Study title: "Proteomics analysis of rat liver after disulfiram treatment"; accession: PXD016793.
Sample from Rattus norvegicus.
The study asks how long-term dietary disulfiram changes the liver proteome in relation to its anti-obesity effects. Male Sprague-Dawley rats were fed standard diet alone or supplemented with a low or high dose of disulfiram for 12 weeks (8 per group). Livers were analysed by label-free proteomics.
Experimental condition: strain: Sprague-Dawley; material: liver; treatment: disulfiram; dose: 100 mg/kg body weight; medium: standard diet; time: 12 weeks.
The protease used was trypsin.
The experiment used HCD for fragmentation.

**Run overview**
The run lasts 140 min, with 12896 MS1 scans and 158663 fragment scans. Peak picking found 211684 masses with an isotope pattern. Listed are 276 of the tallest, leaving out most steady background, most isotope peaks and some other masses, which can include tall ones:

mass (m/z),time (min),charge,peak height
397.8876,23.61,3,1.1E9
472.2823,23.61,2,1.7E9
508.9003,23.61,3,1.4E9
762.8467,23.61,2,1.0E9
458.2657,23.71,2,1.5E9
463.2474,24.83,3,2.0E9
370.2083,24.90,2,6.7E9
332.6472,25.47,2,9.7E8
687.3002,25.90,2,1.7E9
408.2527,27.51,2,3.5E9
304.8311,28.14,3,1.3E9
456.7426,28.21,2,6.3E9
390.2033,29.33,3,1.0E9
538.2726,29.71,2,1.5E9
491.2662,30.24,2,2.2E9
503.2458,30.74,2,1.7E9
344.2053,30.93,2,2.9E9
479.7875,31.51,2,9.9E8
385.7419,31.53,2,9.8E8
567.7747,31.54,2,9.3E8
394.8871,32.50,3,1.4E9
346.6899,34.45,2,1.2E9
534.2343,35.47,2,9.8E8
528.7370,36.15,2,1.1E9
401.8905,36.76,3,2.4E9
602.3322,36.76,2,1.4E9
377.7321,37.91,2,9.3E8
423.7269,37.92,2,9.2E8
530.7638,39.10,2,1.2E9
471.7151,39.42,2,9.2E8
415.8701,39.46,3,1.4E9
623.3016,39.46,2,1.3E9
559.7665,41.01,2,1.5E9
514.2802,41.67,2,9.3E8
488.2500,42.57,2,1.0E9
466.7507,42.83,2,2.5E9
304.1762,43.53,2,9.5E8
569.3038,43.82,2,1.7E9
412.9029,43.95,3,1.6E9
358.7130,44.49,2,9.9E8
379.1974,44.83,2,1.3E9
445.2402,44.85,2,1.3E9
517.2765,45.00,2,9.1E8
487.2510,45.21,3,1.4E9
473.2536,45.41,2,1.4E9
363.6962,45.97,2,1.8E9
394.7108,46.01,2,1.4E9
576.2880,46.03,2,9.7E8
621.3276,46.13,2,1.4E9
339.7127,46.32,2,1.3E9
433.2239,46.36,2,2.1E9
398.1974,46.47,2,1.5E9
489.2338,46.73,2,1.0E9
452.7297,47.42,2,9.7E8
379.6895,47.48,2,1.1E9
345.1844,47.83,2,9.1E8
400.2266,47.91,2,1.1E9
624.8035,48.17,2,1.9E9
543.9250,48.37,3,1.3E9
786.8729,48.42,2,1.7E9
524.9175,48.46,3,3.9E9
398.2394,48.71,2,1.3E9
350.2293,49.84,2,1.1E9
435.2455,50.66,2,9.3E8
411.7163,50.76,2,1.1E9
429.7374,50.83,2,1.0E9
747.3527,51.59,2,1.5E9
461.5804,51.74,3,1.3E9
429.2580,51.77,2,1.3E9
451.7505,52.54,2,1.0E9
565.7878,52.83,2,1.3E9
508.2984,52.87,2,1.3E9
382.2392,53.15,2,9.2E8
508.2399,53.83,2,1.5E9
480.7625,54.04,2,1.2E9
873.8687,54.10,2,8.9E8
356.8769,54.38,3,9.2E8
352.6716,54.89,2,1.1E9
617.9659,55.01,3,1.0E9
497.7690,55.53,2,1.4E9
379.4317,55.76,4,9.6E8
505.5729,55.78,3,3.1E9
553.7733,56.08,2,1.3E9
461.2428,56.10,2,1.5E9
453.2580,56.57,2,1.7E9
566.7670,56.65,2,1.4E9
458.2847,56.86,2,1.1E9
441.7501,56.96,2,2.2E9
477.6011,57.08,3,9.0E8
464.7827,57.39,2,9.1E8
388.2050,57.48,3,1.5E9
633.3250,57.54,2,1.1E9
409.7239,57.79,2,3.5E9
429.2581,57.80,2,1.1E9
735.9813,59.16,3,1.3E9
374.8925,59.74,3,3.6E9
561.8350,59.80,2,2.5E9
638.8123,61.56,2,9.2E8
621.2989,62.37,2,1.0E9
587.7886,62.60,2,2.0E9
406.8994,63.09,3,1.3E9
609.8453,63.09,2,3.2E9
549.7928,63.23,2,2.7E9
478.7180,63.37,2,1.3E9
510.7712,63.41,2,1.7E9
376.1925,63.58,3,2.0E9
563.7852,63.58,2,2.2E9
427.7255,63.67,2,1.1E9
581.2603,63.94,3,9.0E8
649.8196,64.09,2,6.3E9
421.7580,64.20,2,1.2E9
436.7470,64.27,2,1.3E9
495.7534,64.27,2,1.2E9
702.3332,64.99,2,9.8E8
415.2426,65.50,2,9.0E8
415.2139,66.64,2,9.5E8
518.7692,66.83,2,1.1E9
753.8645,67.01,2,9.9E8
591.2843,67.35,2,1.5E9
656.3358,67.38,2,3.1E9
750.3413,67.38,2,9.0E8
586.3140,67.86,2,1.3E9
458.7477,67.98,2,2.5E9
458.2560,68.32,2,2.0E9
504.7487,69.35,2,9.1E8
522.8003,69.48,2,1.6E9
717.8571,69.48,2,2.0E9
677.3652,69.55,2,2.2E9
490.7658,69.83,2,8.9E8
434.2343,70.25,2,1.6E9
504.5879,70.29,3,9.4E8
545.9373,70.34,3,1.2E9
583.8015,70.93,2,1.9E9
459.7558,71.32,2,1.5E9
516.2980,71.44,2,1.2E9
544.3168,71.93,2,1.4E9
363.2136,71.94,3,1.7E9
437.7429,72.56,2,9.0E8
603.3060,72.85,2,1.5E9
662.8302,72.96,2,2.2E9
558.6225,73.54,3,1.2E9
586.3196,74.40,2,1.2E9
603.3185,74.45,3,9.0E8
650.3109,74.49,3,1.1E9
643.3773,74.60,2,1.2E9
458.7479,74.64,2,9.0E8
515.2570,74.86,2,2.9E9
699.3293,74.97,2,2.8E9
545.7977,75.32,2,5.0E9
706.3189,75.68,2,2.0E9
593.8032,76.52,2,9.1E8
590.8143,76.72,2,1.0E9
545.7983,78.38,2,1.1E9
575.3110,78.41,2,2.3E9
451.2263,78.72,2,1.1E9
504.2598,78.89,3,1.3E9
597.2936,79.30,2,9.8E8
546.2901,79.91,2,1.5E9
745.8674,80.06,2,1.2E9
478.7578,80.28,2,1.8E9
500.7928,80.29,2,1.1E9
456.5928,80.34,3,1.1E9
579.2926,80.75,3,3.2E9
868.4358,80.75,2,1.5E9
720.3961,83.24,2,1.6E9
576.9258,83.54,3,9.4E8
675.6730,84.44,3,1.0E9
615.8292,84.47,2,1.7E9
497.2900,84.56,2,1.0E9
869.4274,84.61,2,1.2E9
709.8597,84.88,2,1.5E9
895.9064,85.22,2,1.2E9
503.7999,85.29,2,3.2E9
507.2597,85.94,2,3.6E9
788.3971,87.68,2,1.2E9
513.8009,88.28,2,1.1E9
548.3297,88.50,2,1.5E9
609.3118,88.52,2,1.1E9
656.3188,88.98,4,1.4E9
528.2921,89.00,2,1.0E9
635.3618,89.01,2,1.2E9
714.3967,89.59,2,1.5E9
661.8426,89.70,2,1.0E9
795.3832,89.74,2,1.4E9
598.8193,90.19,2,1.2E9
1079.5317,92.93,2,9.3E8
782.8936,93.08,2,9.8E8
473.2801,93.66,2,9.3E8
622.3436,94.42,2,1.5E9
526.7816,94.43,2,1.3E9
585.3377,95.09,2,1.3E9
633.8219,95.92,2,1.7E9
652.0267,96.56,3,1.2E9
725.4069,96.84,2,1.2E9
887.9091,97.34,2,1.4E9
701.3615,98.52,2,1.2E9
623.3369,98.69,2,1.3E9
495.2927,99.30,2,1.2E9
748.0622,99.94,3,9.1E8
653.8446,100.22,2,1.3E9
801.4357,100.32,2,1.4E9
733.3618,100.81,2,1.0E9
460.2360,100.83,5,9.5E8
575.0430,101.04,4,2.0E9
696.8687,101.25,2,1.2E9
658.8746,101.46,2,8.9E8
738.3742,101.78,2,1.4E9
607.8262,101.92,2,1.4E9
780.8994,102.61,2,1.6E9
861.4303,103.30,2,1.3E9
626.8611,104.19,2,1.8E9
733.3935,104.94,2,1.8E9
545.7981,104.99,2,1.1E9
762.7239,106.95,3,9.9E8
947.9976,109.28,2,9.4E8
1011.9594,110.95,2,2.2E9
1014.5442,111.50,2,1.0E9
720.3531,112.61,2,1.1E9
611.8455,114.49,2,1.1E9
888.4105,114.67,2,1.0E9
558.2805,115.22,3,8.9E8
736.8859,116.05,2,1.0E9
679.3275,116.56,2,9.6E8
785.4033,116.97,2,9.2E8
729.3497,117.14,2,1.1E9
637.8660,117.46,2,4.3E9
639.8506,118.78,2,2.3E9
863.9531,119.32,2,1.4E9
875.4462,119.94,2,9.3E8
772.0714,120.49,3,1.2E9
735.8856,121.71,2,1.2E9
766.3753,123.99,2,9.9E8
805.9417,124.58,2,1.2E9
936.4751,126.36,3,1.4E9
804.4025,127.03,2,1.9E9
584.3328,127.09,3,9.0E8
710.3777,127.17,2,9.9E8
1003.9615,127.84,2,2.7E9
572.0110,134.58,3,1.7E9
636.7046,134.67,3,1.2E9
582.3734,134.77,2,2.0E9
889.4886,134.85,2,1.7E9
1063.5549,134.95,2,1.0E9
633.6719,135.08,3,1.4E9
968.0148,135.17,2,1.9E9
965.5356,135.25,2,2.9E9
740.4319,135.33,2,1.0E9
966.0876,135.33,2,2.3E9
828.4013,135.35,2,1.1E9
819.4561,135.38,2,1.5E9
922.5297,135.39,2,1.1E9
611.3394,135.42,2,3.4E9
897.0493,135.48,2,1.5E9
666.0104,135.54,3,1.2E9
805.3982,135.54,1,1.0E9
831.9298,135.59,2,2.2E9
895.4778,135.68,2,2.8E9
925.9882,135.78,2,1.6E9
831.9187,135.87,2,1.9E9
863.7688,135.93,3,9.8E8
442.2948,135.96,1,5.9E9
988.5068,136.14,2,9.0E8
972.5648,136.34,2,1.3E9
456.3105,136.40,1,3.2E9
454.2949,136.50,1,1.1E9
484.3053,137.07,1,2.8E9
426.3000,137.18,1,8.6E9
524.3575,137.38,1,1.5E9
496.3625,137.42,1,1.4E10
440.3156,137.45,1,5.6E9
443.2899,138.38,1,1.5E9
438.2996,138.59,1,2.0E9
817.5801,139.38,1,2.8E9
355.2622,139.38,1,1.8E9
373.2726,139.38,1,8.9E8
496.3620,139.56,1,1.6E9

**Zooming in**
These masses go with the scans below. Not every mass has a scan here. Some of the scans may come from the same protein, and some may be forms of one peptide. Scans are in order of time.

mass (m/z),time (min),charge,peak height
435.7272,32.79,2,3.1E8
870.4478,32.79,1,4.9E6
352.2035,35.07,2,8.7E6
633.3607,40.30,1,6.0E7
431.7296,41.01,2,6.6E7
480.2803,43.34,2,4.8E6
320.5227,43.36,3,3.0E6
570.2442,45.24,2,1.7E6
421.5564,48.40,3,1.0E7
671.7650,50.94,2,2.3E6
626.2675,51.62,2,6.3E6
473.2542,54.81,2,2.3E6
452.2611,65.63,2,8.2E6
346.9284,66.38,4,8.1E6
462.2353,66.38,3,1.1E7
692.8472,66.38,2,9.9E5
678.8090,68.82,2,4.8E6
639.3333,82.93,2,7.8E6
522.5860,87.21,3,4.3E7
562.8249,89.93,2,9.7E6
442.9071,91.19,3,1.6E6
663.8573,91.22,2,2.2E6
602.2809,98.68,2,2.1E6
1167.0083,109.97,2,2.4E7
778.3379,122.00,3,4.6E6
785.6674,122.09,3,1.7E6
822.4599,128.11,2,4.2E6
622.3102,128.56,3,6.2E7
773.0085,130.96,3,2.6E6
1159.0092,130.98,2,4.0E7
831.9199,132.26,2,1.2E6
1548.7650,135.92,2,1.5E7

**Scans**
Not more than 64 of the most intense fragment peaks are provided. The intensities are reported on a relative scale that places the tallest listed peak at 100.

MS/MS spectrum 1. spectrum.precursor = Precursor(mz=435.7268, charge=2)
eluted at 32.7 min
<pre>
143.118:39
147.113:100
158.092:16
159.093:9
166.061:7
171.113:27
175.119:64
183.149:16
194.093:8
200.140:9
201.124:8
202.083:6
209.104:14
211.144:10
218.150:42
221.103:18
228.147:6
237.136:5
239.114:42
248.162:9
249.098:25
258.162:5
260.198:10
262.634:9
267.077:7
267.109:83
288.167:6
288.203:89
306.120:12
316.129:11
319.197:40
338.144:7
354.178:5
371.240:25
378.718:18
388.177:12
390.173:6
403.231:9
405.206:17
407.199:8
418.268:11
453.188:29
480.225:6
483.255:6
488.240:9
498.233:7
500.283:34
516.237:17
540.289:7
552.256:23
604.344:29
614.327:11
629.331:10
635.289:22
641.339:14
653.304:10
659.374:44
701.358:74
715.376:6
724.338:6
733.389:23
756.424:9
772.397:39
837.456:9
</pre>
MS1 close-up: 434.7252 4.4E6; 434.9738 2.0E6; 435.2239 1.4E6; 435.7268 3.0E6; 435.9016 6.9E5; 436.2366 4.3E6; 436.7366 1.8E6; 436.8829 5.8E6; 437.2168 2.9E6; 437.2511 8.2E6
Annotated peaks: 147.113 (y1 +K), 218.150 (y2 +A), 319.197 (y3 +T), 418.268 (y4 +V), 604.344 (y5 +W), 733.389 (y6 +E), 267.109 (b2 +HE), 453.188 (b3 +W), 552.256 (b4 +V), 653.304 (b5 +T), 724.338 (b6 +A), 200.140 (y2-H2O), 201.124 (y2-NH3), 715.376 (y6-H2O), 249.098 (b2-H2O), 635.289 (b5-H2O), 239.114 (a2), 159.093 (W immonium)
ID: HEWVTAK (confident, 99%)
Likely co-fragmented peptide: KQDPPVTHDLR/3 at m/z 435.90, with 175.119 (y1), 288.203 (y2), 403.231 (y3), 540.289 (y4), 641.339 (y5), 837.456 (y7)

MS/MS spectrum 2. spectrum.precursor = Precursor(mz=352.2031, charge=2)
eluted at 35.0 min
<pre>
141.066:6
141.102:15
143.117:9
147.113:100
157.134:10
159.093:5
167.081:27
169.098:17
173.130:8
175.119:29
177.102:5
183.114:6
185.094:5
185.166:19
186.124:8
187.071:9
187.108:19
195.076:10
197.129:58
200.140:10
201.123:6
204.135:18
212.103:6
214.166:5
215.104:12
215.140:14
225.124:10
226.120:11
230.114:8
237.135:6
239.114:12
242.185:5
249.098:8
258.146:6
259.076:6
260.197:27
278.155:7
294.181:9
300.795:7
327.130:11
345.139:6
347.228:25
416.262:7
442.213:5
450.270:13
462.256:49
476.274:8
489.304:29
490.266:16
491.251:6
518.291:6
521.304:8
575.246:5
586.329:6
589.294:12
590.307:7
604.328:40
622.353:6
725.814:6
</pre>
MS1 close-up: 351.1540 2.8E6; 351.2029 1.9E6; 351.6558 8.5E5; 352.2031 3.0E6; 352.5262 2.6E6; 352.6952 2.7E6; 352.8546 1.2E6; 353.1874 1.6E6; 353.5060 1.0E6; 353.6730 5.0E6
Annotated peaks: 147.113 (y1 +K), 260.197 (y2 +L), 347.228 (y3 +S), 489.304 (y5 +AA), 604.328 (y6 +D), 215.104 (b2 +VD), 242.185 (y2-H2O), 201.123 (y4-NH3++), 187.108 (a2), 258.146 (a3), 212.103 (int(AAS-H2O)), 230.114 (int(AAS)), 345.139 (int(DAAS))
ID: VDAASLK (likely, 65%)

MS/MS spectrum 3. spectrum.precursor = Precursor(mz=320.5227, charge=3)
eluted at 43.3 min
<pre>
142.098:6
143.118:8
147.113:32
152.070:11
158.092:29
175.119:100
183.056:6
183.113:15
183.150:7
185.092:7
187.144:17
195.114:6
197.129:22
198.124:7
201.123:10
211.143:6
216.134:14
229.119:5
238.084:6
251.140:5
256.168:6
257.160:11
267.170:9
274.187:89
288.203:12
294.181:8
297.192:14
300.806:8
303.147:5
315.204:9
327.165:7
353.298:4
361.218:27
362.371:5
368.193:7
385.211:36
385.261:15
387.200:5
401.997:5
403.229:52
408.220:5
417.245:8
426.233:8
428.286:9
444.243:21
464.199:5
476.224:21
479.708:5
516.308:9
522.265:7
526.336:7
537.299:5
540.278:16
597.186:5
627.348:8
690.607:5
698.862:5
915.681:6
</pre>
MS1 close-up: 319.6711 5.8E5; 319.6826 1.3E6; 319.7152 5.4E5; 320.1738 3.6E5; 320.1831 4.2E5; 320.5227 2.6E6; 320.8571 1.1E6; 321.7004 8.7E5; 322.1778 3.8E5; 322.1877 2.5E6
Annotated peaks: 175.119 (y1 +R), 274.187 (y2 +V), 403.229 (y3 +E), 516.308 (y4 +L), 216.134 (b2 +SK), 315.204 (b3 +V), 444.243 (b4 +E), 158.092 (y1-NH3), 257.160 (y2-NH3), 627.348 (y5-H2O), 198.124 (b2-H2O), 297.192 (b3-H2O), 426.233 (b4-H2O), 201.123 (int(VE-CO)), 229.119 (int(VE))
ID: SKVELEVR (confident, 99%)

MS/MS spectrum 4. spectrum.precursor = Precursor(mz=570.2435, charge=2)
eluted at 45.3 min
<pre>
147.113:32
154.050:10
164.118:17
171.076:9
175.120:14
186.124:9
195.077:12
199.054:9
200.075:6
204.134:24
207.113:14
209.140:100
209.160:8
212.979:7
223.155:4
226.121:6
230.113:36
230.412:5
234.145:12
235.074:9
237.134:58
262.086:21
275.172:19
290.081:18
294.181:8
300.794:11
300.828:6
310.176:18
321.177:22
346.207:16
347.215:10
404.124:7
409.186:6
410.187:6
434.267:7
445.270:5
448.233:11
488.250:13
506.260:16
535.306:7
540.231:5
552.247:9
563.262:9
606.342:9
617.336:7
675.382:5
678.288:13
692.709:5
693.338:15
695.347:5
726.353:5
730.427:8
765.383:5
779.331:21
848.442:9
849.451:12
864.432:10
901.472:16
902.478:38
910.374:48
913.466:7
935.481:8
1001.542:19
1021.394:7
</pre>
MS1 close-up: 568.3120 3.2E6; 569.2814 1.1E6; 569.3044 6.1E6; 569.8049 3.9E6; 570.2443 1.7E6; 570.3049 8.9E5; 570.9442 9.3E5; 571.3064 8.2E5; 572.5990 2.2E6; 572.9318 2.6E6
Annotated peaks: 175.120 (y1 +R), 448.233 (y3 +IC[+57.0215]), 563.262 (y4 +D), 678.288 (y5 +D), 779.331 (y6 +T), 910.374 (y7 +M), 230.113 (b2 +TQ), 1021.394 (y8-NH3)
ID: TQMTDDIC[+57.0215]R (confident, 99%)

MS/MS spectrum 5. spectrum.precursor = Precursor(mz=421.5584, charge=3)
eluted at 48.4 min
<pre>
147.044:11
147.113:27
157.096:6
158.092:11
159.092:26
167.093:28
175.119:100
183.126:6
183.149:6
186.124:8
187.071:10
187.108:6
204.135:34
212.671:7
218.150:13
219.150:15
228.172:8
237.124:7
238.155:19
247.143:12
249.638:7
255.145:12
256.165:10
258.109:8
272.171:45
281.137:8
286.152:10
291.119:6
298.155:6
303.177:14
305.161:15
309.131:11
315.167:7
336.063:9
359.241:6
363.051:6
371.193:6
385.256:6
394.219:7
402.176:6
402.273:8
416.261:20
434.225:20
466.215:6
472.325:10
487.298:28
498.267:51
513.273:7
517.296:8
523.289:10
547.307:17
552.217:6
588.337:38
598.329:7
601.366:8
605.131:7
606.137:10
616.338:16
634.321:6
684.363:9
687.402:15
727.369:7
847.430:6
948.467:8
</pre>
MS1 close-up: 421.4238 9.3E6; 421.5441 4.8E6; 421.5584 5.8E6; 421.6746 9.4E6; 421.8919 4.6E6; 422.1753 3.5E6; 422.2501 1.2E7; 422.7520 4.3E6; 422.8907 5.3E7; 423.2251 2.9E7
Annotated peaks: 147.113 (y1 +K), 204.135 (y2 +G), 167.093 (y3++ +E), 434.225 (y4 +T), 547.307 (y5 +L), 684.363 (y6 +H), 847.430 (y7 +Y), 948.467 (y8 +T), 158.092 (b2++ +KW), 186.124 (y2-H2O), 187.108 (y2-NH3), 315.167 (y3-H2O), 298.155 (b2-NH3), 402.176 (int(TYH)), 159.092 (W immonium)
ID: KWTYHLTEGK (probable, 90%)

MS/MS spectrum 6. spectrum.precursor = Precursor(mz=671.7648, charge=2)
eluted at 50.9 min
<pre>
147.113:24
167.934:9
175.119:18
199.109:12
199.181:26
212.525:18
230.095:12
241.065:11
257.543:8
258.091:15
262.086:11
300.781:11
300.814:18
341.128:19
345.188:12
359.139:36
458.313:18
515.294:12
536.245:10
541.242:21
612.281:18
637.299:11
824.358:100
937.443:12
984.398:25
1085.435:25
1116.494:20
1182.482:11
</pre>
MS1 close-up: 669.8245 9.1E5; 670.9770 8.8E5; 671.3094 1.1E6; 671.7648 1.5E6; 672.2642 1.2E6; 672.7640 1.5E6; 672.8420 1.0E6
Annotated peaks: 147.113 (y1 +K), 541.242 (y4 +C[+57.0215]SF), 612.281 (y5 +A), 824.358 (y7 +PD), 984.398 (y8 +C[+57.0215]), 1085.435 (y9 +T), 1182.482 (y10 +P), 258.091 (b2 +C[+57.0215]P), 359.139 (b3 +T), 341.128 (b3-H2O), 230.095 (a2), 199.109 (int(PT)), 262.086 (int(TC[+57.0215]))
ID: C[+57.0215]PTC[+57.0215]PDAC[+57.0215]SFK (confident, 99%)

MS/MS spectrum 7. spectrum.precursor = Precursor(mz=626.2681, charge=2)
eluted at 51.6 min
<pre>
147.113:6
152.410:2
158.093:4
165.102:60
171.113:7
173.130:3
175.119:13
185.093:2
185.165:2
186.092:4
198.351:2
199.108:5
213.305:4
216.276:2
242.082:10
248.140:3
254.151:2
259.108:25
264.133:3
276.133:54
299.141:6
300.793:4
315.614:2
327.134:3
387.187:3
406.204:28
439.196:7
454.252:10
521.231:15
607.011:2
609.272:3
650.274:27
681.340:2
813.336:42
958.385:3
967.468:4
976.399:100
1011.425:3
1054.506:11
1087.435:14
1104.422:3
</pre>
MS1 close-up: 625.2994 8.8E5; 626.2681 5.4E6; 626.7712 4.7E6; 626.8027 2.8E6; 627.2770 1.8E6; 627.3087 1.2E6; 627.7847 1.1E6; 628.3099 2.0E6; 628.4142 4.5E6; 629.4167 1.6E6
Annotated peaks: 175.119 (y1 +R), 406.204 (y4 +SSG), 521.231 (y5 +D), 650.274 (y6 +E), 813.336 (y7 +Y), 976.399 (y8 +Y), 276.133 (b2 +FQ), 439.196 (b3 +Y), 158.093 (y1-NH3), 958.385 (y8-H2O), 1087.435 (y9-NH3), 259.108 (b2-NH3), 248.140 (a2), 299.141 (int(YY-CO)), 327.134 (int(YY))
ID: FQYYEDSSGR (confident, 99%)

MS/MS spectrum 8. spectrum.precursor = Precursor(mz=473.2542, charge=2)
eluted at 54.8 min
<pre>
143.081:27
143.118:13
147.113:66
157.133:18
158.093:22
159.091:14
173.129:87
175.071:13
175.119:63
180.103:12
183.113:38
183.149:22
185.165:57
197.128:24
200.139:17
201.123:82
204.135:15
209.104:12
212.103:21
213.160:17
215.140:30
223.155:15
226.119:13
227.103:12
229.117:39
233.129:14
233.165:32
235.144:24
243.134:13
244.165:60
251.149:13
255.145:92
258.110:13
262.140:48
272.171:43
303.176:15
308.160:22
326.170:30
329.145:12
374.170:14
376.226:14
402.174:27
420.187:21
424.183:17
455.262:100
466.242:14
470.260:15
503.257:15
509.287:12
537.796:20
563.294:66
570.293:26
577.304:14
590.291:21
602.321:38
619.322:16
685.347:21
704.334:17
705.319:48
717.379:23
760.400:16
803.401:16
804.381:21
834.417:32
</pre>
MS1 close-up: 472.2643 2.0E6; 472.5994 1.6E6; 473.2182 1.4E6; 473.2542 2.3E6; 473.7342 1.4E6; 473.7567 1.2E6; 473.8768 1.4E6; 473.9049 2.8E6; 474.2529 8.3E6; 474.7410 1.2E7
Annotated peaks: 147.113 (y1 +K), 244.165 (y2 +P), 455.262 (y4 +PN), 229.117 (b2 +EV), 374.170 (b3-H2O), 570.293 (b5-H2O), 201.123 (a2)
ID: EVYVPNPK (probable, 95%)

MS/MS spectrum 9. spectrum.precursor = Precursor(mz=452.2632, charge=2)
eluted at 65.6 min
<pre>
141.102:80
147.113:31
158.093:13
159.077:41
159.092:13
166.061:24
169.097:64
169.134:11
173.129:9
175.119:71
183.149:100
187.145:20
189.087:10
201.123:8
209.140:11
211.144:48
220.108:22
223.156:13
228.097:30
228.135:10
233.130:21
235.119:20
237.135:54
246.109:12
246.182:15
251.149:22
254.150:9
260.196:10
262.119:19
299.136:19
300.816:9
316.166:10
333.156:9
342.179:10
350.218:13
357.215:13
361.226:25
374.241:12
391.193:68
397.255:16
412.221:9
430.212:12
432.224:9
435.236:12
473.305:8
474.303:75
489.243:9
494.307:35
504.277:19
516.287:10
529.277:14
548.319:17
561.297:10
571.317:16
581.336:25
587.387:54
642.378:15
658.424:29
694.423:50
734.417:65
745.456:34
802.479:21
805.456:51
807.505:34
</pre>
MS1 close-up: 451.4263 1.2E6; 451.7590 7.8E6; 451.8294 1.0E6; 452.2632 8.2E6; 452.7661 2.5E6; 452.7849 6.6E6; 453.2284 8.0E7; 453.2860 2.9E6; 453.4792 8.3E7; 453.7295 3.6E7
Annotated peaks: 175.119 (y1 +R), 474.303 (y4 +LSV), 587.387 (y5 +L), 658.424 (y6 +A), 745.456 (y7 +S), 802.479 (y8 +G), 159.077 (b2 +TG), 246.109 (b3 +S), 158.093 (y1-NH3), 228.097 (b3-H2O), 299.136 (b4-H2O), 412.221 (b5-H2O)
ID: TGSALLSVR (probable, 90%)
Likely co-fragmented peptide: VHITLSTHEC[+57.0215]AGLSER/4 at m/z 453.23, with 237.135 (b2), 350.218 (b3), 391.193 (y3), 504.277 (y4), 561.297 (y5)

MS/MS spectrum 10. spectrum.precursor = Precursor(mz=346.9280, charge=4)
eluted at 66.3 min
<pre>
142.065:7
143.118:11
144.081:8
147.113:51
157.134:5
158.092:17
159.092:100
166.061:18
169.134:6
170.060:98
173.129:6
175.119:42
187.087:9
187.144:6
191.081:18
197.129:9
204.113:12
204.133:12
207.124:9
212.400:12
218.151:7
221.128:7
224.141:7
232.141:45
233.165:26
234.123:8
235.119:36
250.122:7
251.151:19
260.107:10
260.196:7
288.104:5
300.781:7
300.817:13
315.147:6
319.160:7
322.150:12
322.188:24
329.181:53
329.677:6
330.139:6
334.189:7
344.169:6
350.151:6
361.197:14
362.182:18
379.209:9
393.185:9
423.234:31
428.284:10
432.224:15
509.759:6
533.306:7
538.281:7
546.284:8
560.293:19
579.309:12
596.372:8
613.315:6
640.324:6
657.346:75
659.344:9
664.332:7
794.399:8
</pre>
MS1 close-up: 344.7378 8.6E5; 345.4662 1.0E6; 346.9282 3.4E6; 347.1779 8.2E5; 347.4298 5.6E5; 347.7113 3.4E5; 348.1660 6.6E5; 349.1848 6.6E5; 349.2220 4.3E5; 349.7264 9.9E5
Annotated peaks: 175.119 (y1 +R), 322.188 (y2 +F), 423.234 (y3 +T), 560.293 (y4 +H), 657.346 (y5 +P), 329.181 (y5++), 794.399 (y6 +H), 350.151 (b2 +YW), 158.092 (y1-NH3), 640.324 (y5-NH3), 509.759 (y8-NH3++), 322.150 (a2), 379.209 (int(QIH)), 159.092 (W immonium)
ID: YWQIHPHTFR (confident, 99%)

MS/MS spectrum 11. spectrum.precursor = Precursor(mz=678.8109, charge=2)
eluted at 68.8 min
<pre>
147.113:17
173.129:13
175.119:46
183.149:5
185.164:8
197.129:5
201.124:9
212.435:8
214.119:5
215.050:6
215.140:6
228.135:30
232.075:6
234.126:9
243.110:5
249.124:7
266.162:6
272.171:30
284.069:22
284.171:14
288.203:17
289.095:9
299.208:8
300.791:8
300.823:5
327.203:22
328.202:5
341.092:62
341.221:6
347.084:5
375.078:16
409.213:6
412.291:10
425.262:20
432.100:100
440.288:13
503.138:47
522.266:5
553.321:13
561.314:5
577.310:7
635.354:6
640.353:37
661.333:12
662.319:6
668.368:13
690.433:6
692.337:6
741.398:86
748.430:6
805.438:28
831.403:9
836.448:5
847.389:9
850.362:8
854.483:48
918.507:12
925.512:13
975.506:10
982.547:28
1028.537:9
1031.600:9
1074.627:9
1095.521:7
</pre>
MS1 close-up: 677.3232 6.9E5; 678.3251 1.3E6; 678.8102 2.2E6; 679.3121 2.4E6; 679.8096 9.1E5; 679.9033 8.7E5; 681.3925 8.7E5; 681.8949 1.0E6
Annotated peaks: 175.119 (y1 +R), 288.203 (y2 +I), 425.262 (y3 +H), 553.321 (y4 +Q), 640.353 (y5 +S), 741.398 (y6 +T), 854.483 (y7 +L), 982.547 (y9 +GA), 215.050 (b2 +C[+39.9949]A), 375.078 (b3 +C[+57.0215]), 432.100 (b4 +G), 503.138 (b5 +A), 347.084 (a3), 197.129 (int(LT-H2O)), 215.140 (int(LT)), 232.075 (int(AC[+57.0215])), 289.095 (int(AC[+57.0215]G))
ID: C[+39.9949]AC[+57.0215]GALTSQHIR (likely, 75%)

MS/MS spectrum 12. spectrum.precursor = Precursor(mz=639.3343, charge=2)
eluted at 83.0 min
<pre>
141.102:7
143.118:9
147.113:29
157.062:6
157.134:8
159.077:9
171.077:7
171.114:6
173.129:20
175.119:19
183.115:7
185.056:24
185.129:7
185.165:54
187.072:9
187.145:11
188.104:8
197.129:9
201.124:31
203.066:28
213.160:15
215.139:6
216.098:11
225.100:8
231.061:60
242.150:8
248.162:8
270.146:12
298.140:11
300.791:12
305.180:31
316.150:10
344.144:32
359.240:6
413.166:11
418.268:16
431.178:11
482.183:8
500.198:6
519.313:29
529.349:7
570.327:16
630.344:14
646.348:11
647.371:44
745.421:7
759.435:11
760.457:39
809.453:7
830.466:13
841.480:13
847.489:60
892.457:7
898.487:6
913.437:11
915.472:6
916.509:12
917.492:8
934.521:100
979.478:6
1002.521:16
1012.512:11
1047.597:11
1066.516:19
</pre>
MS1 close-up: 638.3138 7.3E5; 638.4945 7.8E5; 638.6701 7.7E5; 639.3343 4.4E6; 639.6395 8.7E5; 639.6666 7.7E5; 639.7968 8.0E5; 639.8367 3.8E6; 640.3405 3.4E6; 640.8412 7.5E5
Annotated peaks: 147.113 (y1 +K), 248.162 (y2 +T), 305.180 (y3 +G), 418.268 (y4 +L), 519.313 (y5 +T), 647.371 (y6 +Q), 760.457 (y7 +I), 847.489 (y8 +S), 934.521 (y9 +S), 1047.597 (y10 +L), 231.061 (b2 +DD), 344.144 (b3 +L), 431.178 (b4 +S), 630.344 (y6-NH3), 830.466 (y8-NH3), 916.509 (y9-H2O), 917.492 (y9-NH3), 413.166 (b4-H2O), 500.198 (b5-H2O), 203.066 (a2), 316.150 (a3), 143.118 (int(LG-CO)), 159.077 (int(GT)), 171.114 (int(LG)), 173.129 (int(LS-CO)), 183.115 (int(LS-H2O)), 187.145 (int(TL-CO)), 197.129 (int(TL-H2O)), 201.124 (int(LS)), 215.139 (int(TL)), 242.150 (int(IQ))
ID: DDLSSIQTLGTK (confident, 99%)

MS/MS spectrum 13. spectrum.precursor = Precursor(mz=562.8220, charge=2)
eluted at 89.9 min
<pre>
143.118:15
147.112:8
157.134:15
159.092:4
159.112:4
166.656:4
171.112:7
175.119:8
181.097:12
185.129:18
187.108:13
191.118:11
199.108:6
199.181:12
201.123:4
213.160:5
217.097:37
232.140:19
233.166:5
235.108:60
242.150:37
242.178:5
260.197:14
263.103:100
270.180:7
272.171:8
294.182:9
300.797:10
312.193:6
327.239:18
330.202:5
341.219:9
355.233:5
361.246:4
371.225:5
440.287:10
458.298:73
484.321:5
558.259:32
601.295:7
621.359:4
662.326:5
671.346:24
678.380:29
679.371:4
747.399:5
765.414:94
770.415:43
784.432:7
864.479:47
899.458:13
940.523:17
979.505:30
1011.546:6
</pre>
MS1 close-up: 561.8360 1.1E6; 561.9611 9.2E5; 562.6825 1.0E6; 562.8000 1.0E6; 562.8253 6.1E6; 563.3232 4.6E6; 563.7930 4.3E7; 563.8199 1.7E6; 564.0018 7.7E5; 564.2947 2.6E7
Annotated peaks: 175.119 (y1 +R), 232.140 (y2 +G), 558.259 (y5 +PND), 671.346 (y6 +L), 770.415 (y7 +V), 940.523 (y9 +GI), 1011.546 (y10 +A), 185.129 (b2 +LA), 242.150 (b3 +G), 355.233 (b4 +I), 157.134 (a2), 327.239 (a4), 270.180 (int(GIV)), 341.219 (int(AGIV))
ID: LAGIVLPNDGR (probable, 90%)
Likely co-fragmented peptide: FDVSGYPTIK/2 at m/z 563.79, with 147.112 (y1), 260.197 (y2), 263.103 (b2), 361.246 (y3), 458.298 (y4), 621.359 (y5), 678.380 (y6), 765.414 (y7), 864.479 (y8), 979.505 (y9)

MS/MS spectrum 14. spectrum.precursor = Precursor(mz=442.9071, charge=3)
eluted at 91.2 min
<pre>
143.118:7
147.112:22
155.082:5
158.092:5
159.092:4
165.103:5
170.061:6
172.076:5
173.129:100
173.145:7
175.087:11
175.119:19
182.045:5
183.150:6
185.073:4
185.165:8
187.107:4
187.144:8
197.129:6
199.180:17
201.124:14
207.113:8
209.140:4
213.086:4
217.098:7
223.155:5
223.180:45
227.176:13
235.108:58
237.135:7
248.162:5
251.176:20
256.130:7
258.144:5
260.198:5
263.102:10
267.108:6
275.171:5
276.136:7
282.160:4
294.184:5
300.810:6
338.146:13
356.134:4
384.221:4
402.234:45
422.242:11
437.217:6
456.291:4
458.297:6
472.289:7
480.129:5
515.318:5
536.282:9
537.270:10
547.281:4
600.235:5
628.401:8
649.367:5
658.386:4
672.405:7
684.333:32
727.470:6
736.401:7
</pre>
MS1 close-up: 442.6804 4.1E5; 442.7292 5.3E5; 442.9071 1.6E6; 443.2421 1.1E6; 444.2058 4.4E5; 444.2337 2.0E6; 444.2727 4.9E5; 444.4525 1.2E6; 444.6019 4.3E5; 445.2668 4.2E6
Annotated peaks: 147.112 (y1 +K), 248.162 (y2 +T), 402.234 (y4 +PG), 515.318 (y5 +I), 628.401 (y6 +L), 727.470 (y7 +V), 263.102 (b2 +DF), 600.235 (b5 +AEH), 384.221 (y4-H2O), 235.108 (a2), 256.130 (int(PGT)), 338.146 (int(AEH))
ID: DFAEHVLIPGTK (confident, 99%)

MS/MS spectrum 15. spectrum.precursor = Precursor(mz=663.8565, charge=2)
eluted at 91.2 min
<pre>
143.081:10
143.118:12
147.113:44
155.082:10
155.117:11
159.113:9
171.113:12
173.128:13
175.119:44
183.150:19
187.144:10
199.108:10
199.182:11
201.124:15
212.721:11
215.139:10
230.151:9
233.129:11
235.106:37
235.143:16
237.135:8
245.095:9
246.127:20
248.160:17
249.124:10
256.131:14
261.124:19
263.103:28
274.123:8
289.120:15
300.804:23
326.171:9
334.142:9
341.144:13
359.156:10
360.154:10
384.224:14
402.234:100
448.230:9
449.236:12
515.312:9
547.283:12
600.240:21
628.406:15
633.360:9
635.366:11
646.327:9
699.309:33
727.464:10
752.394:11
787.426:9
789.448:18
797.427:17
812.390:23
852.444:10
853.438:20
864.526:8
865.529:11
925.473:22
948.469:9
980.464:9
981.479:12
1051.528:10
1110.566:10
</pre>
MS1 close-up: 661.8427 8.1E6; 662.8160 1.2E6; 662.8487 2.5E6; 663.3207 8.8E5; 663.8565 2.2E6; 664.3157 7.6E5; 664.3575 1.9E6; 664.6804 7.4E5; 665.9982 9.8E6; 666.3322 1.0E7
Same neutral mass as scan 14, in a different charge state and at about the same time. The peaks in common include that scan's b2, b5, y1, y2, y4, y5, y6 and y7.
Annotated peaks: 147.113 (y1 +K), 248.160 (y2 +T), 402.234 (y4 +PG), 515.312 (y5 +I), 628.406 (y6 +L), 727.464 (y7 +V), 864.526 (y8 +H), 263.103 (b2 +DF), 334.142 (b3 +A), 600.240 (b5 +EH), 699.309 (b6 +V), 812.390 (b7 +L), 925.473 (b8 +I), 230.151 (y2-H2O), 384.224 (y4-H2O), 245.095 (b2-H2O), 235.106 (a2), 155.082 (int(PG)), 237.135 (int(HV)), 256.131 (int(PGT))
ID: DFAEHVLIPGTK (confident, 99%)

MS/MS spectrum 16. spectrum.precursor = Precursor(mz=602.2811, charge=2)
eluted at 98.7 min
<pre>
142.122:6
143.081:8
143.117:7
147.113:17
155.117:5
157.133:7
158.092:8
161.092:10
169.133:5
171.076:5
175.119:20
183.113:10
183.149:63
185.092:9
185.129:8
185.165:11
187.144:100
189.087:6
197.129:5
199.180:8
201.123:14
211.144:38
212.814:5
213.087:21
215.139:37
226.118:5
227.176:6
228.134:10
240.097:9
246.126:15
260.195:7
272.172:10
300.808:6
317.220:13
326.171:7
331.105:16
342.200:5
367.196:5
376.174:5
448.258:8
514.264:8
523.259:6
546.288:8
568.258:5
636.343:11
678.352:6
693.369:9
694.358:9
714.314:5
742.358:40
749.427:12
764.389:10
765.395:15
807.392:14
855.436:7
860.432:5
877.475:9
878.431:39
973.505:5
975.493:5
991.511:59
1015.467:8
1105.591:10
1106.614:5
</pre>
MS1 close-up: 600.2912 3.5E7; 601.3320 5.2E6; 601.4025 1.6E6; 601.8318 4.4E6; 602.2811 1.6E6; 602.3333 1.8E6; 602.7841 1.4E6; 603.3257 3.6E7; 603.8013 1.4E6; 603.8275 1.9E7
Annotated peaks: 147.113 (y1 +K), 367.196 (y3 +GY), 514.264 (y4 +F), 742.358 (y6 +PM), 855.436 (y7 +L), 1015.467 (y8 +C[+57.0215]), 189.087 (b2 +ST), 171.076 (b2-H2O), 331.105 (b3-H2O), 161.092 (a2)
ID: STC[+57.0215]LPMFGYK (probable, 90%)

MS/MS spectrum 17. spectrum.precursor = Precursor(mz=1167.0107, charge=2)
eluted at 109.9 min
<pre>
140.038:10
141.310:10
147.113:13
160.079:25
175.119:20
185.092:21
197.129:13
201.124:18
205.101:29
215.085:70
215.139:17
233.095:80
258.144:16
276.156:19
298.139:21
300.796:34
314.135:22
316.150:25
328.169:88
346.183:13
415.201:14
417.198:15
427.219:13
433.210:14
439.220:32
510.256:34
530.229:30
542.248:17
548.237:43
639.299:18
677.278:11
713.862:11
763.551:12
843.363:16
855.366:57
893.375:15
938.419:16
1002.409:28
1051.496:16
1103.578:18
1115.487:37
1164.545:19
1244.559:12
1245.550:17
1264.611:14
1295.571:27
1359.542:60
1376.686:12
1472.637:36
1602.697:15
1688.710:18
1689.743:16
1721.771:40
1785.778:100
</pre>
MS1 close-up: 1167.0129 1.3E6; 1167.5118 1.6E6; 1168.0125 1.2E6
Annotated peaks: 147.113 (y1 +K), 276.156 (y2 +E), 439.220 (y3 +Y), 510.256 (y4 +A), 639.299 (y5 +E), 855.366 (y7 +SE), 1002.409 (y8 +M[+15.9949]), 1115.487 (y9 +L), 1244.559 (y10 +E), 1359.542 (y11 +D), 1472.637 (y12 +L), 1688.710 (y14 +SE), 1785.778 (y15 +P), 893.375 (y15++), 233.095 (b2 +MT), 346.183 (b3 +L), 433.210 (b4 +S), 548.237 (b5 +D), 258.144 (y2-H2O), 1051.496 (y9-CH4SO), 1295.571 (y11-CH4SO), 1721.771 (y15-CH4SO), 215.085 (b2-H2O), 328.169 (b3-H2O), 415.201 (b4-H2O), 530.229 (b5-H2O), 843.363 (b8-H2O), 205.101 (a2), 185.092 (int(PS)), 197.129 (int(TL-H2O)), 201.124 (int(LS)), 215.139 (int(TL)), 298.139 (int(LSD-H2O)), 314.135 (int(PSE)), 316.150 (int(LSD)), 417.198 (int(TLSD)), 427.219 (int(PSEL)), 542.248 (int(PSELD))
ID: MTLSDPSELDELM[+15.9949]SEEAYEK (confident, 99%)

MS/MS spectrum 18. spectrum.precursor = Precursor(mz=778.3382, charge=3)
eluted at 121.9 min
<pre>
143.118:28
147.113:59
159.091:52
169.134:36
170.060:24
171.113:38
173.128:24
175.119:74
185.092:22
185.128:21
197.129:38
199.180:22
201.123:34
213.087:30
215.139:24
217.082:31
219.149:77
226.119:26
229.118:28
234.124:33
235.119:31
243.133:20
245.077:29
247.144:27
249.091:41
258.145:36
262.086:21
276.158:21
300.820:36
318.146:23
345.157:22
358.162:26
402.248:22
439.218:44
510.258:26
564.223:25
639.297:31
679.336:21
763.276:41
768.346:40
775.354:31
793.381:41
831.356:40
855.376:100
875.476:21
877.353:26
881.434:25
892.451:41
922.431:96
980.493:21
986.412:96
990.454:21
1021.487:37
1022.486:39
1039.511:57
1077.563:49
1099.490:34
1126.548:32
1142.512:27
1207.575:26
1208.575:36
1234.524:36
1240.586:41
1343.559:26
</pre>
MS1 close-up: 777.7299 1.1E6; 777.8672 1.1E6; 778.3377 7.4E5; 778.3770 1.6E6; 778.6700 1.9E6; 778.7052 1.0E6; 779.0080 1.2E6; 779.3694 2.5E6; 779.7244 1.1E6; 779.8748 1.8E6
The same neutral mass as scan 17, at another charge, but 12 min later. A modification may sit on another residue here, which would move the fragments between the two sites. Recurring here: that scan's y1, y2, y3, y4, y5 and y7.
Annotated peaks: 147.113 (y1 +K), 276.158 (y2 +E), 439.218 (y3 +Y), 510.258 (y4 +A), 639.297 (y5 +E), 768.346 (y6 +E), 855.376 (y7 +S), 986.412 (y8 +M), 1099.490 (y9 +L), 1343.559 (y11 +DE), 249.091 (b2 +M[+15.9949]T), 564.223 (b5 +LSD), 877.353 (b8 +PSE), 990.454 (b9 +L), 1234.524 (b11 +DE), 258.145 (y2-H2O), 185.092 (b2-CH4SO), 358.162 (int(ELD))
ID: M[+15.9949]TLSDPSELDELMSEEAYEK (confident, 99%)
Likely co-fragmented peptide: VTM[+15.9949]WVFEEDIGGR/2 at m/z 777.87, with 175.119 (y1), 201.123 (b2), 402.248 (y4), 775.354 (y7), 922.431 (y8), 1207.575 (y10)

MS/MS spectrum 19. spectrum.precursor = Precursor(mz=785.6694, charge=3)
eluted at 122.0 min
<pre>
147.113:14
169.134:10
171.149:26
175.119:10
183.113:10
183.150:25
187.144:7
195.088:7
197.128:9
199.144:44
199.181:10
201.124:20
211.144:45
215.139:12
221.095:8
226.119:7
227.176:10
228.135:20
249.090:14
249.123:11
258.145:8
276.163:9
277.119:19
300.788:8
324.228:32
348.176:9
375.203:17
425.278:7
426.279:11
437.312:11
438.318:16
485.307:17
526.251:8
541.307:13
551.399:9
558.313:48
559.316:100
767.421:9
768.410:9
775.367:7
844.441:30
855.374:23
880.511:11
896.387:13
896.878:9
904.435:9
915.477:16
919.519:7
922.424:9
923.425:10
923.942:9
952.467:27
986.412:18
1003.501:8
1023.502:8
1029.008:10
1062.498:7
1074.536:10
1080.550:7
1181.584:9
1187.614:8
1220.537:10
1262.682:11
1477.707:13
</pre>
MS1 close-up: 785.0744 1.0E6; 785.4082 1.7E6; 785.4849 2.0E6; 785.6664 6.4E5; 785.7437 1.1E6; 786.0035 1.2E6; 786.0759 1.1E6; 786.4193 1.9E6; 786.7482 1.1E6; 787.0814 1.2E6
Annotated peaks: 147.113 (y1 +K), 855.374 (y7), 986.412 (y8 +M), 896.387 (y15++), 249.090 (b2 +M[+15.9949]T), 258.145 (y2-H2O), 221.095 (a2)
ID: M[+15.9949]TLSDPSELDELMSEEAYEK with a sodium ion in place of a proton (+21.982 Da); the site is not settled (possible, 40%)

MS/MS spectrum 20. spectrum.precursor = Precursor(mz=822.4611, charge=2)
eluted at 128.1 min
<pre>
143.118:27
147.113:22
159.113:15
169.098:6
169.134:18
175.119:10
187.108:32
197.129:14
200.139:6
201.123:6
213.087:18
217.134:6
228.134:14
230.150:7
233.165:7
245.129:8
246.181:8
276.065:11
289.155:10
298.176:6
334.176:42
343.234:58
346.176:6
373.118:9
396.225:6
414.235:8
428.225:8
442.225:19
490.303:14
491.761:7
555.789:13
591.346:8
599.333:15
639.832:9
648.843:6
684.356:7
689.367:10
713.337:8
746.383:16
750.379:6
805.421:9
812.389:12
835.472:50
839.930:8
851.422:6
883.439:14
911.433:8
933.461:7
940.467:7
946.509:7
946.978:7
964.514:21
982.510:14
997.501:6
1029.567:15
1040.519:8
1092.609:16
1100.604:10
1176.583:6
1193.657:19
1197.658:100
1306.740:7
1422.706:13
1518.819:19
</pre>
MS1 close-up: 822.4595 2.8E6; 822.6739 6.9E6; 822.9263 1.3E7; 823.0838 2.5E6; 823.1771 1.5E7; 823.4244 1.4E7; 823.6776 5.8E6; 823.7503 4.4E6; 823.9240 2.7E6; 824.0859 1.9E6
Annotated peaks: 175.119 (y1 +R), 1029.567 (y9), 1100.604 (y10 +A), 1197.658 (y11 +P), 599.333 (y11++), 187.108 (b2 +SV), 334.176 (b3 +F), 169.098 (b2-H2O), 159.113 (a2)
ID: SVFLPASEANNILLR (probable, 90%)

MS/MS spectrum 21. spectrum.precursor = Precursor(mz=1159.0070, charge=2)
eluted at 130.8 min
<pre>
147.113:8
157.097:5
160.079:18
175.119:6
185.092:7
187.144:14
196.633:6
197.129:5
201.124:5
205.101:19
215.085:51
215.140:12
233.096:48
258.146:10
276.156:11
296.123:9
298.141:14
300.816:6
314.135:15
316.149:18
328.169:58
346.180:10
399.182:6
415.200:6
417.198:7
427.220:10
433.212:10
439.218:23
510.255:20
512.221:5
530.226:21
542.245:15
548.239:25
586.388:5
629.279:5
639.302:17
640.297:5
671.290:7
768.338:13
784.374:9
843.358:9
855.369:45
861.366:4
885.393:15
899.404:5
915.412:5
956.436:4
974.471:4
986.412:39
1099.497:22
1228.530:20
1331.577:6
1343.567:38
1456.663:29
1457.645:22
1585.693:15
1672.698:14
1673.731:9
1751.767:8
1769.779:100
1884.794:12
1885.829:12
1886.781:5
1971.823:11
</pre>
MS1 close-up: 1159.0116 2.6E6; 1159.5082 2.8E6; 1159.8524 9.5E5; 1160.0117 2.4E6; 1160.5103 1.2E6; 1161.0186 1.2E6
Relative to scan 18, the neutral mass is about 15.99 Da lighter. The peaks in common include scan 18's y3, y4, y5, y6, y7, y8, y9 and y11. Shifted by that mass: scan 18's b2 to 233.096, b5 to 548.239, b8 to 861.366.
Annotated peaks: 147.113 (y1 +K), 276.156 (y2 +E), 439.218 (y3 +Y), 510.255 (y4 +A), 639.302 (y5 +E), 768.338 (y6 +E), 855.369 (y7 +S), 986.412 (y8 +M), 1099.497 (y9 +L), 1228.530 (y10 +E), 1343.567 (y11 +D), 1456.663 (y12 +L), 1585.693 (y13 +E), 1769.779 (y15 +PS), 885.393 (y15++), 1884.794 (y16 +D), 1971.823 (y17 +S), 233.096 (b2 +MT), 346.180 (b3 +L), 433.212 (b4 +S), 548.239 (b5 +D), 861.366 (b8 +PSE), 258.146 (y2-H2O), 1751.767 (y15-H2O), 215.085 (b2-H2O), 328.169 (b3-H2O), 415.200 (b4-H2O), 530.226 (b5-H2O), 843.358 (b8-H2O), 956.436 (b9-H2O), 205.101 (a2), 157.097 (int(PS-CO)), 185.092 (int(PS)), 187.144 (int(TL-CO)), 197.129 (int(TL-H2O)), 201.124 (int(LS)), 215.140 (int(TL)), 296.123 (int(PSE-H2O)), 298.141 (int(LSD-H2O)), 314.135 (int(PSE)), 316.149 (int(LSD)), 417.198 (int(TLSD)), 427.220 (int(PSEL)), 542.245 (int(PSELD)), 671.290 (int(PSELDE))
ID: MTLSDPSELDELMSEEAYEK (confident, 99%)

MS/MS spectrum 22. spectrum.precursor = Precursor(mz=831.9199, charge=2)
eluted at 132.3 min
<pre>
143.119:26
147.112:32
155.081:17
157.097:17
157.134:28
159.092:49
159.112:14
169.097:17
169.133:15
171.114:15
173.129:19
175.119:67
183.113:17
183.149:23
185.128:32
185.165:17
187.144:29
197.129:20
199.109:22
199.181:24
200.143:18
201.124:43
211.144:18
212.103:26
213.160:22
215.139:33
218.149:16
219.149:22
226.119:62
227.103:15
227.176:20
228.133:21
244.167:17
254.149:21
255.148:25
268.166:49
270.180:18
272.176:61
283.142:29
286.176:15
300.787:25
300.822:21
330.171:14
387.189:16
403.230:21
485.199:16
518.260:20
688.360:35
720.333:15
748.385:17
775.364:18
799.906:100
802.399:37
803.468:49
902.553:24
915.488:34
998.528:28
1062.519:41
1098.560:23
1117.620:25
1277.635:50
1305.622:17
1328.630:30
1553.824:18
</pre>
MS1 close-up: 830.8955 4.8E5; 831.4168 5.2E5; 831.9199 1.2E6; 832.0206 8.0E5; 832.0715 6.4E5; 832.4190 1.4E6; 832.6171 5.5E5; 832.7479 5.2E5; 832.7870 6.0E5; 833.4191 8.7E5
Annotated peaks: 175.119 (y1 +R), 403.230 (y3 +LD), 518.260 (y4 +D), 688.360 (y6 +GI), 802.399 (y7 +N), 915.488 (y8 +L), 1062.519 (y9 +M[+15.9949]), 1305.622 (y11 +GW), 157.097 (b2 +GV), 270.180 (b3 +L), 998.528 (y9-CH4SO), 159.092 (W immonium)
ID: GVLSGWM[+15.9949]LNGIDLDR as its M+1 isotope (confident, 99%)

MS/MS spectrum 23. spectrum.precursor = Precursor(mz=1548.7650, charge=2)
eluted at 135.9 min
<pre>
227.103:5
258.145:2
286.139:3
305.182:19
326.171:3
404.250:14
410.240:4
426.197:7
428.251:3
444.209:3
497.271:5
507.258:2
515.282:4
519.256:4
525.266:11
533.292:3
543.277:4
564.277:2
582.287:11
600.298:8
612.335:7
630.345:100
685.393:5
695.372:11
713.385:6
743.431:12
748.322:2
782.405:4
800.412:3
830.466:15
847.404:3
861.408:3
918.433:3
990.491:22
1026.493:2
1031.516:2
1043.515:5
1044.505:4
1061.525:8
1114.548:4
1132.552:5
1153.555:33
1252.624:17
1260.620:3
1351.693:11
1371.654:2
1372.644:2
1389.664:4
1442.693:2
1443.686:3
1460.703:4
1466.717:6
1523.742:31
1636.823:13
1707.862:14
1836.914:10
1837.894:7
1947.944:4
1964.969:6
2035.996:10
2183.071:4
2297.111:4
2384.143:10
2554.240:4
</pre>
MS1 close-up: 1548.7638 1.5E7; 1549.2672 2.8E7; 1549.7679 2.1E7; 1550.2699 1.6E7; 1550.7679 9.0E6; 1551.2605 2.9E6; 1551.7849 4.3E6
Annotated peaks: 305.182 (y3 +GTK), 404.250 (y4 +V), 533.292 (y5 +E), 630.345 (y6 +P), 743.431 (y7 +L), 830.466 (y8 +S), 990.491 (y9 +C[+57.0215]), 1153.555 (y10 +Y), 1252.624 (y11 +V), 1351.693 (y12 +V), 1466.717 (y13 +D), 1523.742 (y14 +G), 1636.823 (y15 +L), 1707.862 (y16 +A), 1836.914 (y17 +E), 1964.969 (y18 +Q), 2035.996 (y19 +A), 2183.071 (y20 +F), 2297.111 (y21 +N), 2384.143 (y22 +S), 2554.240 (y24 +GI), 286.139 (b3 +DGI), 444.209 (b5 +GT), 543.277 (b6 +V), 600.298 (b7 +G), 713.385 (b8 +I), 800.412 (b9 +S), 1061.525 (b11 +NF), 1260.620 (b13 +AQ), 1389.664 (b14 +E), 1460.703 (b15 +A), 515.282 (y5-H2O), 612.335 (y6-H2O), 1947.944 (y18-NH3), 426.197 (b5-H2O), 525.266 (b6-H2O), 582.287 (b7-H2O), 695.372 (b8-H2O), 782.405 (b9-H2O), 1043.515 (b11-H2O), 1044.505 (b11-NH3), 1114.548 (b12-H2O), 1371.654 (b14-H2O), 1372.644 (b14-NH3), 1442.693 (b15-H2O), 1443.686 (b15-NH3), 258.145 (a3), 685.393 (a8), 227.103 (int(PE)), 326.171 (int(PEV))
ID: DGIGTVGISNFAQEALGDVVYC[+57.0215]SLPEVGTK (confident, 99%)

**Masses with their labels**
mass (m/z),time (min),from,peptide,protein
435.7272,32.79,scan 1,HEWVTAK,Gcsh
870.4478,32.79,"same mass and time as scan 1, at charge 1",HEWVTAK,Gcsh
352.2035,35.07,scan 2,VDAASLK (uncertain),"Dcn, if the peptide is right"
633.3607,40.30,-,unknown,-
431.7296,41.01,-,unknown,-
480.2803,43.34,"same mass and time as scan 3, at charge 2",SKVELEVR,Itgb3
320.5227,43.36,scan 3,SKVELEVR,Itgb3
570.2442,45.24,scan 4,TQMTDDIC[+57.0215]R,Vitamin K-dependent protein Z (A6IWJ9)
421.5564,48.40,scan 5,KWTYHLTEGK,Apom
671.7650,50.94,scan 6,C[+57.0215]PTC[+57.0215]PDAC[+57.0215]SFK,Itgb3
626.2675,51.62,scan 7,FQYYEDSSGR,Itgb3
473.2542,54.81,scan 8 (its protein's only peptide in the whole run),EVYVPNPK,Mrpl27 (rests on one peptide)
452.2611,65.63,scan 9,TGSALLSVR,Gcsh
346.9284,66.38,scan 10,YWQIHPHTFR,Dcn
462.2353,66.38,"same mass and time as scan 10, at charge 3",YWQIHPHTFR,Dcn
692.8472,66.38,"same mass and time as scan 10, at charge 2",YWQIHPHTFR,Dcn
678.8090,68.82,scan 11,C[+39.9949]AC[+57.0215]GALTSQHIR (uncertain),"Vitamin K-dependent protein Z (A6IWJ9), if the peptide is right"
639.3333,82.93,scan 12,DDLSSIQTLGTK,Itgb3
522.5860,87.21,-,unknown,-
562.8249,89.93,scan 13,LAGIVLPNDGR,Itgb3
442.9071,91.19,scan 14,DFAEHVLIPGTK,Vitamin K-dependent protein Z (A6IWJ9)
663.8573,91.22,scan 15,DFAEHVLIPGTK,Vitamin K-dependent protein Z (A6IWJ9)
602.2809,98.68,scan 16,STC[+57.0215]LPMFGYK,Itgb3
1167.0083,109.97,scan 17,MTLSDPSELDELM[+15.9949]SEEAYEK,Gcsh
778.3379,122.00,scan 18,M[+15.9949]TLSDPSELDELMSEEAYEK,Gcsh
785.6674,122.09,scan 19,M[+15.9949]TLSDPSELDELMSEEAYEK with a sodium ion in place of a proton (+21.982 Da) (unlocalised) (only a guess),"Gcsh, if the peptide is right"
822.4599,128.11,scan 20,SVFLPASEANNILLR,Vitamin K-dependent protein Z (A6IWJ9)
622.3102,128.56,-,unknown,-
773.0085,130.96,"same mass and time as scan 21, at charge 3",MTLSDPSELDELMSEEAYEK,Gcsh
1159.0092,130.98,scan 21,MTLSDPSELDELMSEEAYEK,Gcsh
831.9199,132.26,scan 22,GVLSGWM[+15.9949]LNGIDLDR as its M+1 isotope,Vitamin K-dependent protein Z (A6IWJ9)
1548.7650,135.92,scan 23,DGIGTVGISNFAQEALGDVVYC[+57.0215]SLPEVGTK,Gcsh

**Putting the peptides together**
- Scans 1, 9, 17, 18, 21 and 23: 4 peptides of Glycine cleavage system H protein, mitochondrial (Gcsh, Q5I0P2). These scans cover residues 40-48, 54-90 and 144-163 of its 170 residues. Scan 19 may belong here too.
- Scans 3, 6, 7, 12, 13 and 16: 6 peptides of Integrin beta-3 (Itgb3, Q8R2H2). These scans cover residues 151-162, 207-216, 287-297, 378-385, 626-636 and 692-701 of its 787 residues.
- Scans 4, 14, 15, 20 and 22: 4 peptides of Vitamin K-dependent protein Z (Proz_predicted, A6IWJ9). These scans cover residues 61-75, 221-229 and 326-352 of its 440 residues. Scan 11 may belong here too.